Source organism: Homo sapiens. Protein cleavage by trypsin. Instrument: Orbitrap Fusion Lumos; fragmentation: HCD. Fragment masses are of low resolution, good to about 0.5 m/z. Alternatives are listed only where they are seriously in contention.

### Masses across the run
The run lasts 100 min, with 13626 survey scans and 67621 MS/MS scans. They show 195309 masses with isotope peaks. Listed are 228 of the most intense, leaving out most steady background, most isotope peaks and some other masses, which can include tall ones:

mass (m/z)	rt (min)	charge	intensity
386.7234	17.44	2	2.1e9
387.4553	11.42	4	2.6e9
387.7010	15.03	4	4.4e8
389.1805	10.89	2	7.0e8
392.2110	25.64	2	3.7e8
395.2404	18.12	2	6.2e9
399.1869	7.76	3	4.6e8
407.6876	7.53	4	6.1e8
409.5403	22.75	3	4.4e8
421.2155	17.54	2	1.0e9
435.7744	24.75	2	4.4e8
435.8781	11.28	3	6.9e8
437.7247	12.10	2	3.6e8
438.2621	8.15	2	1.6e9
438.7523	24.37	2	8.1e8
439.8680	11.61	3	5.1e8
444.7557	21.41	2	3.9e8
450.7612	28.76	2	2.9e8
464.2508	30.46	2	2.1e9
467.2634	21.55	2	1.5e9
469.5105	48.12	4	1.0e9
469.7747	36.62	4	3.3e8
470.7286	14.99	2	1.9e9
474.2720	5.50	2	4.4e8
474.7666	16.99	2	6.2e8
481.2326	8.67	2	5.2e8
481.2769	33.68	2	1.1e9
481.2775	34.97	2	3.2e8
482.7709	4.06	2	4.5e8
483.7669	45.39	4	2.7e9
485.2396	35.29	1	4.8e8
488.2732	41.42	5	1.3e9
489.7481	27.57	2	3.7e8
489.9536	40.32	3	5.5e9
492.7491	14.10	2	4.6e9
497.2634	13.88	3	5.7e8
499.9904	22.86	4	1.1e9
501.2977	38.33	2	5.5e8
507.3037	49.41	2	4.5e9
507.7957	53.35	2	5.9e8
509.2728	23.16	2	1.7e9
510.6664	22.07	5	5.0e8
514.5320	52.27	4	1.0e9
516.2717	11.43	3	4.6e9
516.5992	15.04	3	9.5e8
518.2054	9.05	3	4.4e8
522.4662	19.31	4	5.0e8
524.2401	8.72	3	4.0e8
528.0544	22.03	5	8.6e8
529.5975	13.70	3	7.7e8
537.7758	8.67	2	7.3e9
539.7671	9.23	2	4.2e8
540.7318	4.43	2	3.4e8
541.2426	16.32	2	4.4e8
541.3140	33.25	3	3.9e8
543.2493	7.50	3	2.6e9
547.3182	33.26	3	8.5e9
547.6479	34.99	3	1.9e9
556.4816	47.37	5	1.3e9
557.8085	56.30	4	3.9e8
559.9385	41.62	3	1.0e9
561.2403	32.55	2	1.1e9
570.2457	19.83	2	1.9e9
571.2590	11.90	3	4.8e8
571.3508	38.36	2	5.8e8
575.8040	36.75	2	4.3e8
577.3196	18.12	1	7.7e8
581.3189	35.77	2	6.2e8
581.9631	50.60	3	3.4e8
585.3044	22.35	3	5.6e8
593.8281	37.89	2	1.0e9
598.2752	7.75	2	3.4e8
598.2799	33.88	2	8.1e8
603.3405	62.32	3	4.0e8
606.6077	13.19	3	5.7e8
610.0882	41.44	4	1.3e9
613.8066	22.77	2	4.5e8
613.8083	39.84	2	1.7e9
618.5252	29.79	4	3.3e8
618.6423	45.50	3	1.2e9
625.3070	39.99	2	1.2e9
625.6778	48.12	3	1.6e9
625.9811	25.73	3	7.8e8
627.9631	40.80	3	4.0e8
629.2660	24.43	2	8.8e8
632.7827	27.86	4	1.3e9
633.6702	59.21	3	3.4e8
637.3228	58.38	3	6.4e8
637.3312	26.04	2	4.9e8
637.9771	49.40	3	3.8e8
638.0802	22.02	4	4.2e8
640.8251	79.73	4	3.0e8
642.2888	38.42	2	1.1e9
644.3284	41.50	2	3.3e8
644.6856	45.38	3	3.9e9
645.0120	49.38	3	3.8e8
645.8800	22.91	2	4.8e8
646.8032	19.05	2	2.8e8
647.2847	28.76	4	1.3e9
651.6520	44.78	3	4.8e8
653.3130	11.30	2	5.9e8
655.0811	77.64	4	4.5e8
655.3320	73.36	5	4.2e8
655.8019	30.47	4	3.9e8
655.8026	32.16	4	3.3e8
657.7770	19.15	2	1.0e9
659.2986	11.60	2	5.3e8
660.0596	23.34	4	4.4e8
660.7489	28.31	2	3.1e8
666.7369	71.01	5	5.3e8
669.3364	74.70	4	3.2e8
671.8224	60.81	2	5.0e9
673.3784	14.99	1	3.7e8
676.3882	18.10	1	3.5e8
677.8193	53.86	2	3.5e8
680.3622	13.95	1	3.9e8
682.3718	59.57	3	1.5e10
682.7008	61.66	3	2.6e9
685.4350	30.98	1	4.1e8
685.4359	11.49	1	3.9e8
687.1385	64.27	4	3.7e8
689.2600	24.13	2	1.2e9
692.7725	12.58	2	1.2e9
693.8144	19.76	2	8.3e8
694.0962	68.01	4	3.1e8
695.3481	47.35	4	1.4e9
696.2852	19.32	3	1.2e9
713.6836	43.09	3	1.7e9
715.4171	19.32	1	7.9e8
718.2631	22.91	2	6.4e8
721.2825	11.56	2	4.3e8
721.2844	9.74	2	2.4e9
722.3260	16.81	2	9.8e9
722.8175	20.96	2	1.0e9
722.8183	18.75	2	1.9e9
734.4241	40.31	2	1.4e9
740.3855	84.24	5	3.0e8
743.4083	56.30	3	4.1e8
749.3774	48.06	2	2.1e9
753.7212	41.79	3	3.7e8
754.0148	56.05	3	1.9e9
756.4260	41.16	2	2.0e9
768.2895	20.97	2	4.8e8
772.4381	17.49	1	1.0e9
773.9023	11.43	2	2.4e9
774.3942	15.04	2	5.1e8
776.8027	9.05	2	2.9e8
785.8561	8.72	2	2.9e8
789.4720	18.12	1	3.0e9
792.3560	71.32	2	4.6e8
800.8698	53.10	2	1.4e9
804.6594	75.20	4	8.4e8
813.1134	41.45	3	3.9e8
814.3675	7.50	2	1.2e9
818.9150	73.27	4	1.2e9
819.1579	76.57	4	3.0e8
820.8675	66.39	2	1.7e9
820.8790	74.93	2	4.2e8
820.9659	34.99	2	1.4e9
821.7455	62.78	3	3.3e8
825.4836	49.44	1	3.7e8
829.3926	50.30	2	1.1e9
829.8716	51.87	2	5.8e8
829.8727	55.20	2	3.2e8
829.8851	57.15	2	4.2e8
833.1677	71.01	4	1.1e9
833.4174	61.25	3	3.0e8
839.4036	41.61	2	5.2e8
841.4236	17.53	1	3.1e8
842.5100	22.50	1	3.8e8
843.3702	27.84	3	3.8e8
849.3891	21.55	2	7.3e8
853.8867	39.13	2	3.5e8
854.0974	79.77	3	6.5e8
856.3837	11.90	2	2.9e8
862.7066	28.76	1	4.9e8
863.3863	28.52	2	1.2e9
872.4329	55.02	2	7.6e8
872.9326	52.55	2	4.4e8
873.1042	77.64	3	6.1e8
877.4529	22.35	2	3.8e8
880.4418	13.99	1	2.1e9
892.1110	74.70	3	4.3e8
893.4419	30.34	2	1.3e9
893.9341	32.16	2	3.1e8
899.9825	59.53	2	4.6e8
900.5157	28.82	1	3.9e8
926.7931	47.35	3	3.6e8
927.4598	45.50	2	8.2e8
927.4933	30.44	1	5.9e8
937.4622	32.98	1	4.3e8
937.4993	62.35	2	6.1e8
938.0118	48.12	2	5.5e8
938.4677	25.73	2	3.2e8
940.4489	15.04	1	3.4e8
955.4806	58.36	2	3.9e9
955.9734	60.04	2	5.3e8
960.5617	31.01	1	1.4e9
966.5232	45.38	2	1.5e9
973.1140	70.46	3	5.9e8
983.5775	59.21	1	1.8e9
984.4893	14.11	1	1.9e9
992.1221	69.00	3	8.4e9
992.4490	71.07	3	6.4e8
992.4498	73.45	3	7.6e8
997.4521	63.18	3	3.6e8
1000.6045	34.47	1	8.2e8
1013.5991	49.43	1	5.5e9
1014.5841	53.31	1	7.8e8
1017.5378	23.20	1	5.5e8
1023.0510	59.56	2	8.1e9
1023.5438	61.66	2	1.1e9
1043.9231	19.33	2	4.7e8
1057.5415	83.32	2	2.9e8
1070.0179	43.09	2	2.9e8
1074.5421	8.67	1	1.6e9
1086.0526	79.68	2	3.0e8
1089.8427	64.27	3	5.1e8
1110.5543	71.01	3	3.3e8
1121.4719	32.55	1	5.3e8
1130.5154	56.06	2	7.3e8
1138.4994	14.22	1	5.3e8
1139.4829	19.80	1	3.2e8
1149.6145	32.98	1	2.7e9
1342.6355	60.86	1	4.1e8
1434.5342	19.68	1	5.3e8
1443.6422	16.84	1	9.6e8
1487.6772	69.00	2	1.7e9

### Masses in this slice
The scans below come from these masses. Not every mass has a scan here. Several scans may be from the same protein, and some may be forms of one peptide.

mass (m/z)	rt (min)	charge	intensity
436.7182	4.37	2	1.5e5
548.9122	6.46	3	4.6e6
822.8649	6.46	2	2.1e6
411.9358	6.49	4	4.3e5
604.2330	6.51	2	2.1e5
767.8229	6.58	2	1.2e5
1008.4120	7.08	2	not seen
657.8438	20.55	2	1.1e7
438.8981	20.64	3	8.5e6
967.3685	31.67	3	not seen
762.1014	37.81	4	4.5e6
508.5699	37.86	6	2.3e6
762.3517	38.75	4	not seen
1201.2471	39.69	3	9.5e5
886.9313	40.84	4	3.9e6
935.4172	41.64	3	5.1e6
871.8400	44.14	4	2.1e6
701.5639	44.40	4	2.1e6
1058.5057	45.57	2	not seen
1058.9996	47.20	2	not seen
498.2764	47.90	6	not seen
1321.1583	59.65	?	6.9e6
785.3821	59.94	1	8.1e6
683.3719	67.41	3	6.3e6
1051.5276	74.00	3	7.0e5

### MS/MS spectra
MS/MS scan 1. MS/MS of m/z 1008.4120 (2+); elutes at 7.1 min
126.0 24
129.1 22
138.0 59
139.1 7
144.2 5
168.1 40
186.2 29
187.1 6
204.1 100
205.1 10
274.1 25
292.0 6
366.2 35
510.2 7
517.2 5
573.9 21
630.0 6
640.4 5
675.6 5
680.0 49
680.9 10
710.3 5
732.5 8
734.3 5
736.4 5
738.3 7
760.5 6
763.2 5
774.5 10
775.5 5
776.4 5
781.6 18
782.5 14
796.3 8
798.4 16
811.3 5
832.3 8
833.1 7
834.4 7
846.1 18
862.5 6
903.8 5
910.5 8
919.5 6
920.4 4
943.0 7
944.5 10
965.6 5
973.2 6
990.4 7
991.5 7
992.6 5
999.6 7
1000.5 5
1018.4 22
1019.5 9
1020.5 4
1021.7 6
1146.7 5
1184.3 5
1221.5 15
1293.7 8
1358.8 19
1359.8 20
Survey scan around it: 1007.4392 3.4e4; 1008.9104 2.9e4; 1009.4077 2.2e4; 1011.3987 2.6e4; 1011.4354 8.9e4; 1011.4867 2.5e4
Interpreted peaks:
mz,ion
204.1,y2
734.3,y6
510.2,y9 2+
862.5,y15 2+
292.0,b2
1184.3,b10
129.1,y1-H2O
186.2,y2-H2O
274.1,b2-H2O
ID: YKDGDQC[+57.0215]ETSPC[+57.0215]QNQGK with an M+1 precursor
Confidence in the match: 0.25
Lower-ranked matches: YKDGDQC[+57.0215]ETSPC[+57.0215]QNQ[+0.9840]GK (0.10); YKDGDQC[+57.0215]ETSPC[+57.0215]Q[+0.9840]NQGK (0.05)
Protein: Coagulation factor X (F10, P00742), if the peptide is right

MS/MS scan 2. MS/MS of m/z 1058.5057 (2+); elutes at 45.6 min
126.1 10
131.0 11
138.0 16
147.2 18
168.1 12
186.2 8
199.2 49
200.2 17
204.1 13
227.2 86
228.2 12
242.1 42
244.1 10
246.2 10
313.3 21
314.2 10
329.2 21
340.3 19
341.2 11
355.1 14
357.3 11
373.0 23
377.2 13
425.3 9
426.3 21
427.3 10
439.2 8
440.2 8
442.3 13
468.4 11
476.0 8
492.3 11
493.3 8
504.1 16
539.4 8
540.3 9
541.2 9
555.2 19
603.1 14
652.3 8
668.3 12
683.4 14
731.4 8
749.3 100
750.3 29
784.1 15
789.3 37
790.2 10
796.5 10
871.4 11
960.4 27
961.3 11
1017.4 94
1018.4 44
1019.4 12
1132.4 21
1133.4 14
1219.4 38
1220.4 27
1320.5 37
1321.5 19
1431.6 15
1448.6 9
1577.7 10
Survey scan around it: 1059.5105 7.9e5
Interpreted peaks:
mz,ion
147.2,y1
246.2,y2
377.2,y3
492.3,y4
652.3,y5
749.3,y6
960.4,y8
1017.4,y9
1132.4,y10
1219.4,y11
1320.5,y12
1448.6,y13
1577.7,y14
789.3,y14 2+
227.2,b2
340.3,b3
468.4,b4
539.4,b5
668.3,b6
796.5,b7
731.4,y6-H2O
1431.6,y13-NH3
199.2,a2
750.3,y6 isotope
961.3,y8 isotope
1018.4,y9 isotope
1133.4,y10 isotope
1220.4,y11 isotope
1321.5,y12 isotope
ID: LLIQAEQTSDGPNPC[+57.0215]DMVK
Confidence in the match: 0.99
Protein: Voltage-dependent calcium channel subunit alpha-2/delta-1 (CACNA2D1, P54289)

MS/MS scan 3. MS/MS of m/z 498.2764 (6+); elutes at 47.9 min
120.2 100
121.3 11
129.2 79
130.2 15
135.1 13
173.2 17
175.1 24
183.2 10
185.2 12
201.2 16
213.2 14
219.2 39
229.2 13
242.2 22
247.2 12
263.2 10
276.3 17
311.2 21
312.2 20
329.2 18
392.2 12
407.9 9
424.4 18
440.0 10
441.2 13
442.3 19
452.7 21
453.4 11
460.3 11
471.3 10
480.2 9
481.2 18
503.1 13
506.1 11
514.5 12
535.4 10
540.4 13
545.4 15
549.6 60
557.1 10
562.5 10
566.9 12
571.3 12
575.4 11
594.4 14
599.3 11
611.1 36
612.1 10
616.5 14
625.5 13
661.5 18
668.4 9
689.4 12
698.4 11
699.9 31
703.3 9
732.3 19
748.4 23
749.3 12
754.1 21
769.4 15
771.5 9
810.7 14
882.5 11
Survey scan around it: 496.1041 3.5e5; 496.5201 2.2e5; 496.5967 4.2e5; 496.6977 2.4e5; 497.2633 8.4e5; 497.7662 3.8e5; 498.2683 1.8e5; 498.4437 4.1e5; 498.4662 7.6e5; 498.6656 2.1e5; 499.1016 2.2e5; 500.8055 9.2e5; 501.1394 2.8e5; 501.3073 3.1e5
Interpreted peaks:
mz,ion
175.1,y1
441.2,y3
540.4,y4
668.4,y5
769.4,y6
882.5,y7
562.5,y9 2+
611.1,y10 2+
754.1,y13 2+
810.7,y14 2+
699.9,y18 3+
242.2,b2
329.2,b3
442.3,b4
311.2,b3-H2O
120.2,imm F
ID: LQSLFDSPDFSKITGKPIKLTQVEHR
Confidence in the match: 0.99
Protein: Pigment epithelium-derived factor (SERPINF1, P36955)

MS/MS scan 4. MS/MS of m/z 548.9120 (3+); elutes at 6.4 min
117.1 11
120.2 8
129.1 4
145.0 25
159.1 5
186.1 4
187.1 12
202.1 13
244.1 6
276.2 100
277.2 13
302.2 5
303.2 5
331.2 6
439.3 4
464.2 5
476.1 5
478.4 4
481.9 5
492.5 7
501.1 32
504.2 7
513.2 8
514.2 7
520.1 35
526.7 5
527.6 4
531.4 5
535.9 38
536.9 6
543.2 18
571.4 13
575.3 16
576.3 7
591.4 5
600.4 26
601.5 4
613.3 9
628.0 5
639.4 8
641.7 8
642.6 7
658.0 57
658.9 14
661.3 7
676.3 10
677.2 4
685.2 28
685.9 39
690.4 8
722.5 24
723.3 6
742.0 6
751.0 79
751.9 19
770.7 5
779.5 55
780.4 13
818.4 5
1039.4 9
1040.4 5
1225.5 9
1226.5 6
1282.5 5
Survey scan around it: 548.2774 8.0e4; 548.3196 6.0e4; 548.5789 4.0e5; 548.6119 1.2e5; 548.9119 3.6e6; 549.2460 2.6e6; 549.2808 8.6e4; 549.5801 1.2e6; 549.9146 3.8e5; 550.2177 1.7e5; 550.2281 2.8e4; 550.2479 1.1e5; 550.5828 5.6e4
Interpreted peaks:
mz,ion
276.2,y2
504.2,y4
575.3,y5
690.4,y6
492.5,y8 2+
600.4,y10 2+
658.0,y11 2+
722.5,y12 2+
751.0,y13 2+
501.1,y13 3+
779.5,y14 2+
520.1,y14 3+
145.0,b2
202.1,b3
331.2,b4
818.4,b8
478.4,b9 2+
571.4,b11 2+
628.0,b12 2+
685.2,b13 2+
591.4,y10-H2O 2+
676.3,b13-H2O 2+
117.1,a2
303.2,a4
535.9,y9 2+ or b10 2+
543.2,p-H2O 3+
576.3,y5 isotope
ID: SGGEDESRHDALDTR
Confidence in the match: 0.99
Protein: Disintegrin and metalloproteinase domain-containing protein 22 (ADAM22, Q9P0K1)

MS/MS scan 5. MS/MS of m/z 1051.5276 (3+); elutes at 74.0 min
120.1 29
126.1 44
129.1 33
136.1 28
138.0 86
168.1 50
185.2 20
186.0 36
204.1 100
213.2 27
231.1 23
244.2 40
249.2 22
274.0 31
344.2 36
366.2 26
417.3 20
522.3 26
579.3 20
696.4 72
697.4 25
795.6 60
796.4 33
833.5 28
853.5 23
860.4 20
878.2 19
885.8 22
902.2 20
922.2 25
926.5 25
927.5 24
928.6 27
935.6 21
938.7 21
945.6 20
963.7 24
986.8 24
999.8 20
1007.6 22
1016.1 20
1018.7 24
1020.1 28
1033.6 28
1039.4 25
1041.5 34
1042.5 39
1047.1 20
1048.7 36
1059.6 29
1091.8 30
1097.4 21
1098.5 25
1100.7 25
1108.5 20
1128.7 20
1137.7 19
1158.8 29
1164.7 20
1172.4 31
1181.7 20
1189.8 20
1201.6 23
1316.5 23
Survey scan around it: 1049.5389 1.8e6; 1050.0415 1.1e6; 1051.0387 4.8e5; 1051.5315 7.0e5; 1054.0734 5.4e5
Interpreted peaks:
mz,ion
244.2,y2
696.4,y6
833.5,y7
417.3,y7 2+
1059.6,y9
1158.8,y10
853.5,y15 2+
945.6,y17 2+
1100.7,y19 2+
249.2,b2
522.3,b4
129.1,y1-H2O
928.6,y8-H2O
231.1,b2-H2O
344.2,b3-H2O
1098.5,b9-H2O
1316.5,y23 2+ or b11-H2O
120.1,imm F
136.1,imm Y
697.4,y6 isotope
ID: FTLC[+57.0215]PNGYYFAIDPN[+0.9840]GYVLLHPNLQPK
Confidence in the match: 0.70
Lower-ranked matches: FTLC[+57.0215]PNGYYFAIDPNGYVLLHPNLQPK with an M+1 precursor (0.15)
The 1 Da shift has two readings: isotope or deamidation.
Protein: Voltage-dependent calcium channel subunit alpha-2/delta-1 (CACNA2D1, P54289)

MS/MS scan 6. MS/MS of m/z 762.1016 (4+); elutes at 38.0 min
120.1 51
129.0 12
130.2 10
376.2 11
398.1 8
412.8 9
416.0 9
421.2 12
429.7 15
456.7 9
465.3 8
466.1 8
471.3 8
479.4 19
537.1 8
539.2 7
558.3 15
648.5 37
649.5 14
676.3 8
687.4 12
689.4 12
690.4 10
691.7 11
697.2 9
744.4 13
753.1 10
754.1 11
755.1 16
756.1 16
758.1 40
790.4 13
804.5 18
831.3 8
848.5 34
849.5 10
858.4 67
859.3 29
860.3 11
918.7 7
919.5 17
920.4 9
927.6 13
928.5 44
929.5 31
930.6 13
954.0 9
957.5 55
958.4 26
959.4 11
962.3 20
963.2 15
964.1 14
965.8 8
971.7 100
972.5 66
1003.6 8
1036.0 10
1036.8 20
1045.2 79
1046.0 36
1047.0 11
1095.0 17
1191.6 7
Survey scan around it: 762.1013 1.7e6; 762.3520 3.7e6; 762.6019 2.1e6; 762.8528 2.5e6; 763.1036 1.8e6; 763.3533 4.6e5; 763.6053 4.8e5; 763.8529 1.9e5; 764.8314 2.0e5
Interpreted peaks:
mz,ion
376.2,y3
539.2,y4
676.3,y5
790.4,y6
927.6,y7
689.4,y11 2+
755.1,y12 2+
804.5,y13 2+
971.7,y16 2+
648.5,y16 3+
1045.2,y17 2+
697.2,y17 3+
1095.0,y18 2+
558.3,b4
687.4,b5
744.4,b6
858.4,b7
429.7,b7 2+
957.5,b8
479.4,b8 2+
1191.6,b10
1003.6,b17 2+
120.1,imm F
859.3,b7 isotope
958.4,b8 isotope
ID: SRWQEGNVFSC[+57.0215]SVMHEALHNHYTQK
Confidence in the match: 0.99
Protein: Immunoglobulin heavy constant gamma 4 (IGHG4, P01861)

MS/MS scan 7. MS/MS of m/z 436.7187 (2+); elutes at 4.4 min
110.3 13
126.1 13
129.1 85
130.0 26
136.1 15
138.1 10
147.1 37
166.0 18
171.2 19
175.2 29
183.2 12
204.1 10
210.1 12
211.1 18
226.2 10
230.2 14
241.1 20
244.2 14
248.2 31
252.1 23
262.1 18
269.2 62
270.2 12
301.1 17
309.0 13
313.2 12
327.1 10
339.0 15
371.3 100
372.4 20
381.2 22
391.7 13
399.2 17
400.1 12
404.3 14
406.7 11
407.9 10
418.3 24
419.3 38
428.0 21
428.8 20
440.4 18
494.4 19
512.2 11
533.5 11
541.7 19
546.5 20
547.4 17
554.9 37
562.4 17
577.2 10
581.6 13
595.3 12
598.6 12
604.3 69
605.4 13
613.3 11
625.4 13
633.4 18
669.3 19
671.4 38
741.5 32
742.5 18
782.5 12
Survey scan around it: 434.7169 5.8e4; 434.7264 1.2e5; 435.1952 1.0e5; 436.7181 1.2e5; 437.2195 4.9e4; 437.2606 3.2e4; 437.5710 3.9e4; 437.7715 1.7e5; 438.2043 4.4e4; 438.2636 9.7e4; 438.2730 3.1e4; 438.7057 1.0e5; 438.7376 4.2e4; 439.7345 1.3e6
Interpreted peaks:
mz,ion
147.1,y1
248.2,y2
418.3,y4
604.3,y6
741.5,y7
371.3,y7 2+
269.2,b2
512.2,b5
625.4,b6
129.1,y1-H2O
241.1,a2
428.0,p-H2O 2+
605.4,y6 isotope
742.5,y7 isotope
ID: MHGEGLTK
Confidence in the match: 0.99
Protein: Alpha-N-acetylneuraminate alpha-2,8-sialyltransferase ST8SIA3 (ST8SIA3, O43173)

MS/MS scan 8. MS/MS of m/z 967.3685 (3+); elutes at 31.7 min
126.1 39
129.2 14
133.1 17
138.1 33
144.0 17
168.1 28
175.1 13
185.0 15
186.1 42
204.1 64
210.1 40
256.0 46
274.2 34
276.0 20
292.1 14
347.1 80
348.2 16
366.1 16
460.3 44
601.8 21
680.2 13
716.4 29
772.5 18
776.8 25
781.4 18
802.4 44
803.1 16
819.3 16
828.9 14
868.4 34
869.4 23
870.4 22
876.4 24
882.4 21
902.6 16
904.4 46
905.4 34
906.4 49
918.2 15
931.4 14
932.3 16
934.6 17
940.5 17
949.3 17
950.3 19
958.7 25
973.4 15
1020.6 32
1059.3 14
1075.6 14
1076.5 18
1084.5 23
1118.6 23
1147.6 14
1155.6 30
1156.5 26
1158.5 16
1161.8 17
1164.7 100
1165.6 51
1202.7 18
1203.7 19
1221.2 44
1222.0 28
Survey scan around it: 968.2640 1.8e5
Interpreted peaks:
mz,ion
175.1,y1
168.1,y2 2+
781.4,y6
868.4,y7
1118.6,y9
876.4,y15 2+
940.5,y16 2+
1020.6,y17 2+
1084.5,y18 2+
1164.7,y19 2+
776.8,y19 3+
1221.2,y20 2+
276.0,b2
347.1,b3
460.3,b4
1075.6,y18-H2O 2+
869.4,y7 isotope
ID: DC[+57.0215]ALIC[+57.0215]QC[+57.0215]QN[+0.9840]GADC[+57.0215]DHISGQC[+57.0215]TC[+57.0215]R
Confidence in the match: 0.50
Protein: Multiple epidermal growth factor-like domains protein 10 (MEGF10, Q96KG7), if the peptide is right

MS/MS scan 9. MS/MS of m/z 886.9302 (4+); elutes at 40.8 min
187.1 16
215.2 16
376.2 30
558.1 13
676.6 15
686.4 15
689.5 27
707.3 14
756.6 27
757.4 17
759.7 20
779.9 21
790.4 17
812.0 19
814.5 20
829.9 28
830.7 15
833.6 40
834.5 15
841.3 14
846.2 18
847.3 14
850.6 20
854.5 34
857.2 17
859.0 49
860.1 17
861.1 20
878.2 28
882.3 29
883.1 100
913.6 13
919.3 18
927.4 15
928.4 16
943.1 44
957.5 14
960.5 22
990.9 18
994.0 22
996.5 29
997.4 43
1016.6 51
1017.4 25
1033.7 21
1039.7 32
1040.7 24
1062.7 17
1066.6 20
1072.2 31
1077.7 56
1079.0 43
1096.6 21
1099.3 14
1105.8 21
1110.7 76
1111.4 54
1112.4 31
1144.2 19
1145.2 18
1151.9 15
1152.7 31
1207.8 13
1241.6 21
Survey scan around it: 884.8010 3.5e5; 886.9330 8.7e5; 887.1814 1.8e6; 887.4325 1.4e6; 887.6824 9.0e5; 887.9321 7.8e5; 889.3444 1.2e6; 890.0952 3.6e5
Against scan 6, the neutral mass is about 499.31 Da heavier. The peaks in common include that scan's y3, y5, y6, y7 and y11 2+.
Interpreted peaks:
mz,ion
376.2,y3
676.6,y5
790.4,y6
927.4,y7
1111.4,y9
689.5,y11 2+
943.1,y16 2+
1016.6,y17 2+
1151.9,y20 2+
1039.7,y26 3+
215.2,b2
558.1,b9 2+
919.3,b24 3+
1096.6,b9-H2O
960.5,b17-H2O 2+
1144.2,b20-H2O 2+
187.1,a2
1112.4,y9 isotope
ID: LTVDKSRWQEGNVFSCSVMHEALHNHYTQK
Confidence in the match: 0.99
Protein: Immunoglobulin heavy constant gamma 4 (IGHG4, P01861)

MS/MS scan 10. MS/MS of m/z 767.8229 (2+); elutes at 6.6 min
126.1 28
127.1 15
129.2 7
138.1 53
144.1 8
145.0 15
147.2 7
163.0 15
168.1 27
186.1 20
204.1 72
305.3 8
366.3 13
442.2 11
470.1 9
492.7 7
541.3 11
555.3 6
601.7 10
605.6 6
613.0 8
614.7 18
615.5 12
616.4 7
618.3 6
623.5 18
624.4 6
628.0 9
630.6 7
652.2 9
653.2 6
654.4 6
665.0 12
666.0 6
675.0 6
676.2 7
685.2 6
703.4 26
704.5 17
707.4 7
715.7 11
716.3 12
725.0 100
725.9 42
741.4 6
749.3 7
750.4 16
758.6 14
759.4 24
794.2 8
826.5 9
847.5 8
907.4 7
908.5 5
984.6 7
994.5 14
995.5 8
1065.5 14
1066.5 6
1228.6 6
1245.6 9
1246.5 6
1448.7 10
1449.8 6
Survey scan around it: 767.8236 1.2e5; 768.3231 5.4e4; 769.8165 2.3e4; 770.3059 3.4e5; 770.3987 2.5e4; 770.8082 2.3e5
Interpreted peaks:
mz,ion
147.2,y1
204.1,y2
305.3,y3
794.2,y7
907.4,y8
994.5,y9
1065.5,y10
601.7,y11 2+
630.6,y12 2+
470.1,b4
541.3,b5
628.0,b6
741.4,b7
129.2,y1-H2O
186.1,y2-H2O
442.2,a4
758.6,p-H2O 2+
908.5,y8 isotope
995.5,y9 isotope
1066.5,y10 isotope
ID: C[+57.0215]N[+0.9840]GHASLC[+57.0215]NTNTGK
Confidence in the match: 0.95
Protein: Attractin (ATRN, O75882)

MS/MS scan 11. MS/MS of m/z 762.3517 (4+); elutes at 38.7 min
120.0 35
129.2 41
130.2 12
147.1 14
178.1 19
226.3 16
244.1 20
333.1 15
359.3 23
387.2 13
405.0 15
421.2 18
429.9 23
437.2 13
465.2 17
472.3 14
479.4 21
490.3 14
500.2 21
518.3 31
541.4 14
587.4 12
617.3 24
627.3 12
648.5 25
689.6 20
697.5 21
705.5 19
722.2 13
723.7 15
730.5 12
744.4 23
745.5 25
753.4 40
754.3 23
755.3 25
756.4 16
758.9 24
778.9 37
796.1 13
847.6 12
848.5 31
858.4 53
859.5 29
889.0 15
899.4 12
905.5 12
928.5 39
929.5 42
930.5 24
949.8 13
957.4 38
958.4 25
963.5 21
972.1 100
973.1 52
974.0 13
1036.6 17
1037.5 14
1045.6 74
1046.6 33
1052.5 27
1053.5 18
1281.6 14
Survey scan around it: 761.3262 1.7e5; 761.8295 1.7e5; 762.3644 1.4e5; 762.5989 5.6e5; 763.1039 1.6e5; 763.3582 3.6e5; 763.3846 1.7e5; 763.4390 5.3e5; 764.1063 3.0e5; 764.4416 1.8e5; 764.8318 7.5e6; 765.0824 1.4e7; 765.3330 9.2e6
Against scan 6, this peptide measures about 1.00 Da heavier. Shared peaks include scan 6's b7 2+, b8, b8 2+, y12 2+, y16 2+, y16 3+, y17 2+ and y17 3+.
Interpreted peaks:
mz,ion
147.1,y1
755.3,y12 2+
848.5,y14 2+
972.1,y16 2+
648.5,y16 3+
1045.6,y17 2+
697.5,y17 3+
244.1,b2
744.4,b6
858.4,b7
429.9,b7 2+
957.4,b8
479.4,b8 2+
129.2,y1-H2O
359.3,y3-H2O
796.1,y13-H2O 2+
1036.6,y17-H2O 2+
226.3,b2-H2O
928.5,y7 or y15 2+
120.0,imm F
859.5,b7 isotope
958.4,b8 isotope
ID: SRWQEGNVFSC[+57.0215]SVMHEALHNHYTQ[+0.9840]K
Confidence in the match: 0.50
Lower-ranked matches: SRWQEGNVFSC[+57.0215]SVMHEALHN[+0.9840]HYTQK (0.35)
Too few site-determining ions to place the modification firmly.
Protein: Immunoglobulin heavy constant gamma 4 (IGHG4, P01861)

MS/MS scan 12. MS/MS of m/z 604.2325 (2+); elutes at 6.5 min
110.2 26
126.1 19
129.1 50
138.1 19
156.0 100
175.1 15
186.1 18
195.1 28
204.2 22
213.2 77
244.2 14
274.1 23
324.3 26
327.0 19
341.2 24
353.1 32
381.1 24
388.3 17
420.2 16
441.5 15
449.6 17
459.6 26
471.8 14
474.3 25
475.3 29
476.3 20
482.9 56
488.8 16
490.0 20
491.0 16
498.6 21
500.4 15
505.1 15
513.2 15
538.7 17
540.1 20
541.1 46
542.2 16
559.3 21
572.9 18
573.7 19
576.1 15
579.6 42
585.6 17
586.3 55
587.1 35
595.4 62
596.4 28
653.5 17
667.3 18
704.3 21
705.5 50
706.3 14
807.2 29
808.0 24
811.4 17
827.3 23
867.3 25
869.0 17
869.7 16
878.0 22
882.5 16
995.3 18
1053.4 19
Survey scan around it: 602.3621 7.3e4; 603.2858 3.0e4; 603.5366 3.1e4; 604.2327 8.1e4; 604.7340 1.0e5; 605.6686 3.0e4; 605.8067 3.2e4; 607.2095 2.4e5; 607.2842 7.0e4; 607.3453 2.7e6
Interpreted peaks:
mz,ion
156.0,y1
213.2,y2
341.2,y3
667.3,y5
827.3,y6
482.9,y7 2+
244.2,b3
381.1,b4
541.1,b5
704.3,b6
867.3,b7
995.3,b8
138.1,y1-H2O
195.1,y2-H2O
353.1,a4 or b6 2+
595.4,p-H2O 2+
110.2,imm H
542.2,b5 isotope
ID: GGEHC[+57.0215]YYQGH
Confidence in the match: 0.99
Protein: Disintegrin and metalloproteinase domain-containing protein 22 (ADAM22, Q9P0K1)

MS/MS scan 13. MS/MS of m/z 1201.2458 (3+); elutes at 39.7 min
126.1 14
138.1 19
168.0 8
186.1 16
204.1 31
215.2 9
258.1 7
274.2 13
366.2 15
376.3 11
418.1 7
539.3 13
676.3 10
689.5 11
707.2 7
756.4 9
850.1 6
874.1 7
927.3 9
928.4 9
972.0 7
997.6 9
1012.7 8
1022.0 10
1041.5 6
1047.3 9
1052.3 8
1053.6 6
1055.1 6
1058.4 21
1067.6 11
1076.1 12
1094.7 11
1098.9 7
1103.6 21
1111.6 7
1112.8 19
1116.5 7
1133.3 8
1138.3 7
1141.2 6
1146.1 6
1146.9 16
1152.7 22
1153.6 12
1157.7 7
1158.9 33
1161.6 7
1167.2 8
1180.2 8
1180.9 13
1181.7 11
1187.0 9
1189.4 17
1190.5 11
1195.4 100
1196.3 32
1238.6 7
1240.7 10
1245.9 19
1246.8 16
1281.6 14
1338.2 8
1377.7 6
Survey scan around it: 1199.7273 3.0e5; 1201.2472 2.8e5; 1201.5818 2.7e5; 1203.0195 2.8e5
Interpreted peaks:
mz,ion
138.1,y2 2+
376.3,y3
539.3,y4
676.3,y5
927.3,y7
1111.6,y9
1240.7,y10
1377.7,y11
689.5,y11 2+
928.4,y15 2+
1094.7,y18 2+
1180.2,y20 2+
1058.4,y26 3+
215.2,b2
874.1,b15 2+
997.6,b17 2+
1047.3,b18 2+
1112.8,b19 2+
1180.9,b20 2+
1245.9,b21 2+
1076.1,b27 3+
258.1,y2-NH3
1103.6,b19-H2O 2+ or b28-H2O 3+
ID: LTVDKSRWQQGNVFSC[+57.0215]SVMHEALHNHYTQK with an M+1 precursor
Confidence in the match: 0.45
Lower-ranked matches: LTVDKSRWQEGNVFSC[+57.0215]SVMHEALHNHYTQK (0.40)
The evidence is split between these peptides.
Protein: Immunoglobulin gamma-1 heavy chain (P0DOX5) (or a close relative), if the peptide is right

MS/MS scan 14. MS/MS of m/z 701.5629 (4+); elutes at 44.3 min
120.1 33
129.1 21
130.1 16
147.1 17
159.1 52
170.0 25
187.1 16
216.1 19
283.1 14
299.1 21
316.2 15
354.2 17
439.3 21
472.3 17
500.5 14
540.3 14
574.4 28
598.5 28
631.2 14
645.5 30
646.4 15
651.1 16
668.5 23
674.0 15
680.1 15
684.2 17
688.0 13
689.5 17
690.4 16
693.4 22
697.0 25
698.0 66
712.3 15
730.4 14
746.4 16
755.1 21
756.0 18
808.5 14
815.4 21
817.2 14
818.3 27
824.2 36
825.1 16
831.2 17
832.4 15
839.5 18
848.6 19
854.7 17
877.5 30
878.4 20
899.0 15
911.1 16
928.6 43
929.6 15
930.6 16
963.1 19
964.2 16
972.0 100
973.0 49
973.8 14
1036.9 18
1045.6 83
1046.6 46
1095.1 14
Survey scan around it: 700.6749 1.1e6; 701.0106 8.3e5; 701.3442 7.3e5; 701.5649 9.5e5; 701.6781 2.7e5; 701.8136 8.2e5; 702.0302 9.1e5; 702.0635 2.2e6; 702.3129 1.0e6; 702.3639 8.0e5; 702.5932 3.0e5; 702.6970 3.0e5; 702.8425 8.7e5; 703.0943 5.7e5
Compared with scan 6, the neutral mass is about 242.15 Da lighter. The peaks in common include scan 6's y16 2+, y17 2+ and y18 2+.
Interpreted peaks:
mz,ion
147.1,y1
540.3,y4
848.6,y14 2+
972.0,y16 2+
1045.6,y17 2+
1095.1,y18 2+
129.1,y1-H2O
928.6,y15 2+ or y7
120.1,imm F
159.1,imm W
ID: WQEGNVFSC[+57.0215]SVMHEALHNHYTQ[+0.9840]K
Confidence in the match: 0.80
Protein: Immunoglobulin heavy constant gamma 4 (IGHG4, P01861), if the peptide is right

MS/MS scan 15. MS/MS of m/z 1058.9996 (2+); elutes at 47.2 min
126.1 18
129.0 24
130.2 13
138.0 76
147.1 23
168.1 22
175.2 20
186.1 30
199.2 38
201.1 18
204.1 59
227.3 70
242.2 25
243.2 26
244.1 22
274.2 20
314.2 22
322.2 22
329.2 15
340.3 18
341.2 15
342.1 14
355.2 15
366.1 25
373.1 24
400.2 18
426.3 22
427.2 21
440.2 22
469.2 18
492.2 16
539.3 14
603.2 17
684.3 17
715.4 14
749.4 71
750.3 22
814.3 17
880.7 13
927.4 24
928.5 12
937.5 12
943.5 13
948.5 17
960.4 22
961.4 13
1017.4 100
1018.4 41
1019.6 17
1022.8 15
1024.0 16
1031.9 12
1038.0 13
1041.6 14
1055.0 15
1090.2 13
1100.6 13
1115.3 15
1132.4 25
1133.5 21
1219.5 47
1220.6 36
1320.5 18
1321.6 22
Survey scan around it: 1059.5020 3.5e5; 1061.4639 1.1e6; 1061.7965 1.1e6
Interpreted peaks:
mz,ion
147.1,y1
492.2,y4
749.4,y6
960.4,y8
1017.4,y9
1132.4,y10
1219.5,y11
1320.5,y12
227.3,b2
340.3,b3
469.2,b4
1100.6,b10
322.2,b3-H2O
199.2,a2
750.3,y6 isotope
961.4,y8 isotope
1018.4,y9 isotope
1133.5,y10 isotope
1220.6,y11 isotope
ID: LLIQ[+0.9840]AEQTSDGPNPC[+57.0215]DMVK
Confidence in the match: 0.45
Lower-ranked matches: LLIQAEQ[+0.9840]TSDGPNPC[+57.0215]DMVK (0.30); LLIQAEQTSDGPN[+0.9840]PC[+57.0215]DMVK (0.15)
Too few site-determining ions to place the modification firmly.
Protein: Voltage-dependent calcium channel subunit alpha-2/delta-1 (CACNA2D1, P54289)

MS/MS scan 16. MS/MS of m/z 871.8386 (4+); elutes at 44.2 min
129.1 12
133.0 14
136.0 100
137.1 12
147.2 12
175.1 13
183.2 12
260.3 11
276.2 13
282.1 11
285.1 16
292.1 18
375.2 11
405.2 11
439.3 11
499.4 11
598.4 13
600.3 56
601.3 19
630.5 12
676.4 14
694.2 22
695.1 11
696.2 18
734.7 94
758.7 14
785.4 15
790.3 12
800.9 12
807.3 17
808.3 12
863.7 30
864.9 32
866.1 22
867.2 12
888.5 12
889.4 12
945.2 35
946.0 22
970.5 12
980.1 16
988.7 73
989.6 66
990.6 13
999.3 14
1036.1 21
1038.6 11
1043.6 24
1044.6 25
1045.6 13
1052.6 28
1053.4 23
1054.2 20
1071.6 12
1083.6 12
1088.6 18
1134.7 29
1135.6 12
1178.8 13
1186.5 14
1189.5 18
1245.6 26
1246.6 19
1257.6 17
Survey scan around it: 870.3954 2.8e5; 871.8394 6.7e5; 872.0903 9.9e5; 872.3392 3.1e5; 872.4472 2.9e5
Interpreted peaks:
mz,ion
175.1,y1
276.2,y2
375.2,y3
600.3,y5
888.5,y7
1088.6,y9
734.7,y12 2+
864.9,y14 2+
945.2,y15 2+
988.7,y16 2+
1052.6,y17 2+
694.2,b5
807.3,b6
1071.6,y9-NH3
1043.6,y17-H2O 2+
790.3,b6-NH3
133.0,a1
136.0,imm Y
601.3,y5 isotope
695.1,b5 isotope
ID: C[+57.0215]Q[+0.9840]C[+57.0215]DELC[+57.0215]SYYQSC[+57.0215]C[+57.0215]TDYTAEC[+57.0215]KPQVTR with an M+1 precursor
Confidence in the match: 0.85
Protein: Vitronectin (VTN, P04004)

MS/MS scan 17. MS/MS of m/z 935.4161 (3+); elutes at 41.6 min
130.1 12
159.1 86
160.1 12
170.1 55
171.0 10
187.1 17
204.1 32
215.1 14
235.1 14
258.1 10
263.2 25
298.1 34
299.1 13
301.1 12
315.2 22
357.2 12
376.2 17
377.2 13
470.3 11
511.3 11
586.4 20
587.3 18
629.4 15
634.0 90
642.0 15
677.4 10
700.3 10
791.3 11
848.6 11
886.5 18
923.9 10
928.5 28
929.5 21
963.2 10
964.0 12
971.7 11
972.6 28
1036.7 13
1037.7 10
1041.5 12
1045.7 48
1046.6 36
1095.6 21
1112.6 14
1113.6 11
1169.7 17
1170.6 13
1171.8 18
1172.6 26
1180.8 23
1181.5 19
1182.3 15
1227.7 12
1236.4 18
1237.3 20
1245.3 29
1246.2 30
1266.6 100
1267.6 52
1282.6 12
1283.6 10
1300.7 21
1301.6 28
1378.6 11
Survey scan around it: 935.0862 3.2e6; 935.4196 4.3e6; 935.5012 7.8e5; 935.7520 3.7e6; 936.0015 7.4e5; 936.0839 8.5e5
Interpreted peaks:
mz,ion
677.4,y5
791.3,y6
1041.5,y8
1112.6,y9
1378.6,y11
848.6,y14 2+
1045.7,y17 2+
1180.8,y20 2+
1245.3,y21 2+
315.2,b2
886.5,b22 3+
130.1,y1-NH3
258.1,y2-H2O
298.1,b2-NH3
928.5,y7 or y15 2+
159.1,imm W
1113.6,y9 isotope
ID: WQEGNVFSC[+57.0215]SVMHEALHNHYTQ[+0.9840]K with an M+1 precursor
Confidence in the match: 0.65
Lower-ranked matches: WQEGNVFSC[+57.0215]SVMHEALHN[+0.9840]HYTQK with an M+1 precursor (0.20)
Protein: Immunoglobulin heavy constant gamma 4 (IGHG4, P01861)

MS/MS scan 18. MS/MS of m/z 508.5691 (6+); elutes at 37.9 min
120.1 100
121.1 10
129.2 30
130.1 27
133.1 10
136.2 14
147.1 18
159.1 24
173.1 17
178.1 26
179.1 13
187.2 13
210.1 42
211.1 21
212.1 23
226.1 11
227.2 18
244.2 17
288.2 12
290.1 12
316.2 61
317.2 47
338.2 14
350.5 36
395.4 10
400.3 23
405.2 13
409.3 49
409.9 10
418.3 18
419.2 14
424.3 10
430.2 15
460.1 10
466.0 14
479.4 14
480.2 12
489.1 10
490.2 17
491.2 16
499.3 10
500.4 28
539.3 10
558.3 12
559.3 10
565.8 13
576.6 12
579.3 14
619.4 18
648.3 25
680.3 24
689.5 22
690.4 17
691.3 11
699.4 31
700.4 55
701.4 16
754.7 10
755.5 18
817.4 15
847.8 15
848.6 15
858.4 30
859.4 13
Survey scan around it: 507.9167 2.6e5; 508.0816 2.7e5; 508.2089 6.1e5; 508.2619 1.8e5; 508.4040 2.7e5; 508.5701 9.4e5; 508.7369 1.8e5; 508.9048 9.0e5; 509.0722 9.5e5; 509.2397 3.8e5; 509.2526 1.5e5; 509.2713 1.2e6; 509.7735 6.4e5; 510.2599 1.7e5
Interpreted peaks:
mz,ion
147.1,y1
539.3,y4
689.5,y11 2+
244.2,b2
430.2,b3
558.3,b4
858.4,b7
479.4,b8 2+
226.1,b2-H2O
120.1,imm F
136.2,imm Y
159.1,imm W
859.4,b7 isotope
ID: SRWQEGNVFSC[+57.0215]SVMHEALHNHYTQK with an M+1 precursor
Confidence in the match: 0.40
Lower-ranked matches: SRWQEGNVFSC[+57.0215]SVMHEALHN[+0.9840]HYTQK (0.15); SRWQEGN[+0.9840]VFSC[+57.0215]SVMHEALHNHYTQK (0.10); SRWQ[+0.9840]EGNVFSC[+57.0215]SVMHEALHNHYTQK (0.10)
Protein: Immunoglobulin heavy constant gamma 4 (IGHG4, P01861), if the peptide is right

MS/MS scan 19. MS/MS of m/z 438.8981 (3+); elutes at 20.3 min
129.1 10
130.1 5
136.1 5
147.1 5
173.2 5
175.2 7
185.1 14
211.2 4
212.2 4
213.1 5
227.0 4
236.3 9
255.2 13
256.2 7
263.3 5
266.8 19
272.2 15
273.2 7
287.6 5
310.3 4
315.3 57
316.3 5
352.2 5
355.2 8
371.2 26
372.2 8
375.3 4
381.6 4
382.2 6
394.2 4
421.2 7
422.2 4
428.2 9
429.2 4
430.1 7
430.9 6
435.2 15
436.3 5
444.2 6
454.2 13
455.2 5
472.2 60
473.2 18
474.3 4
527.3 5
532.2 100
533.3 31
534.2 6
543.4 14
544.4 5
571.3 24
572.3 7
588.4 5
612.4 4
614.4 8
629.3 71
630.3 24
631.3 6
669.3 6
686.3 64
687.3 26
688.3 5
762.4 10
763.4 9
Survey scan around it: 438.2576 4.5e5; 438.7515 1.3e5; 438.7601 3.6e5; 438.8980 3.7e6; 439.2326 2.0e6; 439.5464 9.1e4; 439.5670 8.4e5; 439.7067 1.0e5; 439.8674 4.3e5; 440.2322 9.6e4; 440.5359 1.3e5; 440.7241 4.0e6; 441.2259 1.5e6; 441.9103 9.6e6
Interpreted peaks:
mz,ion
175.2,y1
272.2,y2
435.2,y3
532.2,y4
266.8,y4 2+
629.3,y5
315.3,y5 2+
371.2,b3
472.2,b4
571.3,b5
686.3,b6
255.2,y2-NH3
454.2,b4-H2O
129.1,a1
136.1,imm Y
372.2,b3 isotope
436.3,y3 isotope
473.2,b4 isotope
533.3,y4 isotope
572.3,b5 isotope
630.3,y5 isotope
687.3,b6 isotope
ID: RVDTVDPPYPR
Confidence in the match: 0.99
Protein: Vitronectin (VTN, P04004)

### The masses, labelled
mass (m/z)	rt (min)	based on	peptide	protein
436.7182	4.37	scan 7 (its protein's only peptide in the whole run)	MHGEGLTK	ST8SIA3 (rests on one peptide)
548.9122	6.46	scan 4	SGGEDESRHDALDTR	ADAM22
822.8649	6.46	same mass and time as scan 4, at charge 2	SGGEDESRHDALDTR	ADAM22
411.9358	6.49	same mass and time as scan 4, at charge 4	SGGEDESRHDALDTR	ADAM22
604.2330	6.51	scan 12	GGEHC[+57.0215]YYQGH	ADAM22
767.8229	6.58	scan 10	C[+57.0215]N[+0.9840]GHASLC[+57.0215]NTNTGK	ATRN
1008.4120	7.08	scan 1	YKDGDQC[+57.0215]ETSPC[+57.0215]QNQGK with an M+1 precursor (only a guess)	F10, if the peptide is right
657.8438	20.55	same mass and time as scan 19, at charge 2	RVDTVDPPYPR	VTN
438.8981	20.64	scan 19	RVDTVDPPYPR	VTN
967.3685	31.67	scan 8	DC[+57.0215]ALIC[+57.0215]QC[+57.0215]QN[+0.9840]GADC[+57.0215]DHISGQC[+57.0215]TC[+57.0215]R (uncertain)	MEGF10, if the peptide is right
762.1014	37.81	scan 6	SRWQEGNVFSC[+57.0215]SVMHEALHNHYTQK	IGHG4
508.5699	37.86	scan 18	SRWQEGNVFSC[+57.0215]SVMHEALHNHYTQK with an M+1 precursor (only a guess)	IGHG4, if the peptide is right
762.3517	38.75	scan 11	SRWQEGNVFSC[+57.0215]SVMHEALHNHYTQ[+0.9840]K (site uncertain)	IGHG4
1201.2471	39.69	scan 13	LTVDKSRWQQGNVFSC[+57.0215]SVMHEALHNHYTQK with an M+1 precursor (only a guess)	Immunoglobulin gamma-1 heavy chain (P0DOX5) (or a close relative), if the peptide is right
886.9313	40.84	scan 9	LTVDKSRWQEGNVFSCSVMHEALHNHYTQK	IGHG4
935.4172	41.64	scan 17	WQEGNVFSC[+57.0215]SVMHEALHNHYTQ[+0.9840]K with an M+1 precursor (uncertain)	IGHG4
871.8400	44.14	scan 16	C[+57.0215]Q[+0.9840]C[+57.0215]DELC[+57.0215]SYYQSC[+57.0215]C[+57.0215]TDYTAEC[+57.0215]KPQVTR with an M+1 precursor	VTN
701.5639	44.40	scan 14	WQEGNVFSC[+57.0215]SVMHEALHNHYTQ[+0.9840]K (uncertain)	IGHG4, if the peptide is right
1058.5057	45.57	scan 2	LLIQAEQTSDGPNPC[+57.0215]DMVK	CACNA2D1
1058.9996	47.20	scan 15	LLIQ[+0.9840]AEQTSDGPNPC[+57.0215]DMVK (site uncertain)	CACNA2D1
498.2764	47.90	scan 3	LQSLFDSPDFSKITGKPIKLTQVEHR	SERPINF1
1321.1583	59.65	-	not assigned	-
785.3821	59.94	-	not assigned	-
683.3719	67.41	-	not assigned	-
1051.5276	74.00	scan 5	FTLC[+57.0215]PNGYYFAIDPN[+0.9840]GYVLLHPNLQPK (uncertain)	CACNA2D1

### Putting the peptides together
- Scans 2, 5 and 15: 2 peptides of Voltage-dependent calcium channel subunit alpha-2/delta-1 (CACNA2D1, P54289). These scans cover residues 504-530 and 1030-1048 of its 1103 residues.
- Scans 4 and 12: 2 peptides of Disintegrin and metalloproteinase domain-containing protein 22 (ADAM22, Q9P0K1). These scans cover residues 59-73 and 131-140 of its 906 residues.
- Scans 6, 9, 11 and 17: 3 peptides of Immunoglobulin heavy constant gamma 4 (IGHG4, P01861). These scans cover residues 290-319 of its 396 residues. Scans 14 and 18 may belong here too.
- Scans 16 and 19: 2 peptides of Vitronectin (VTN, P04004). These scans cover residues 38-64 and 453-463 of its 478 residues.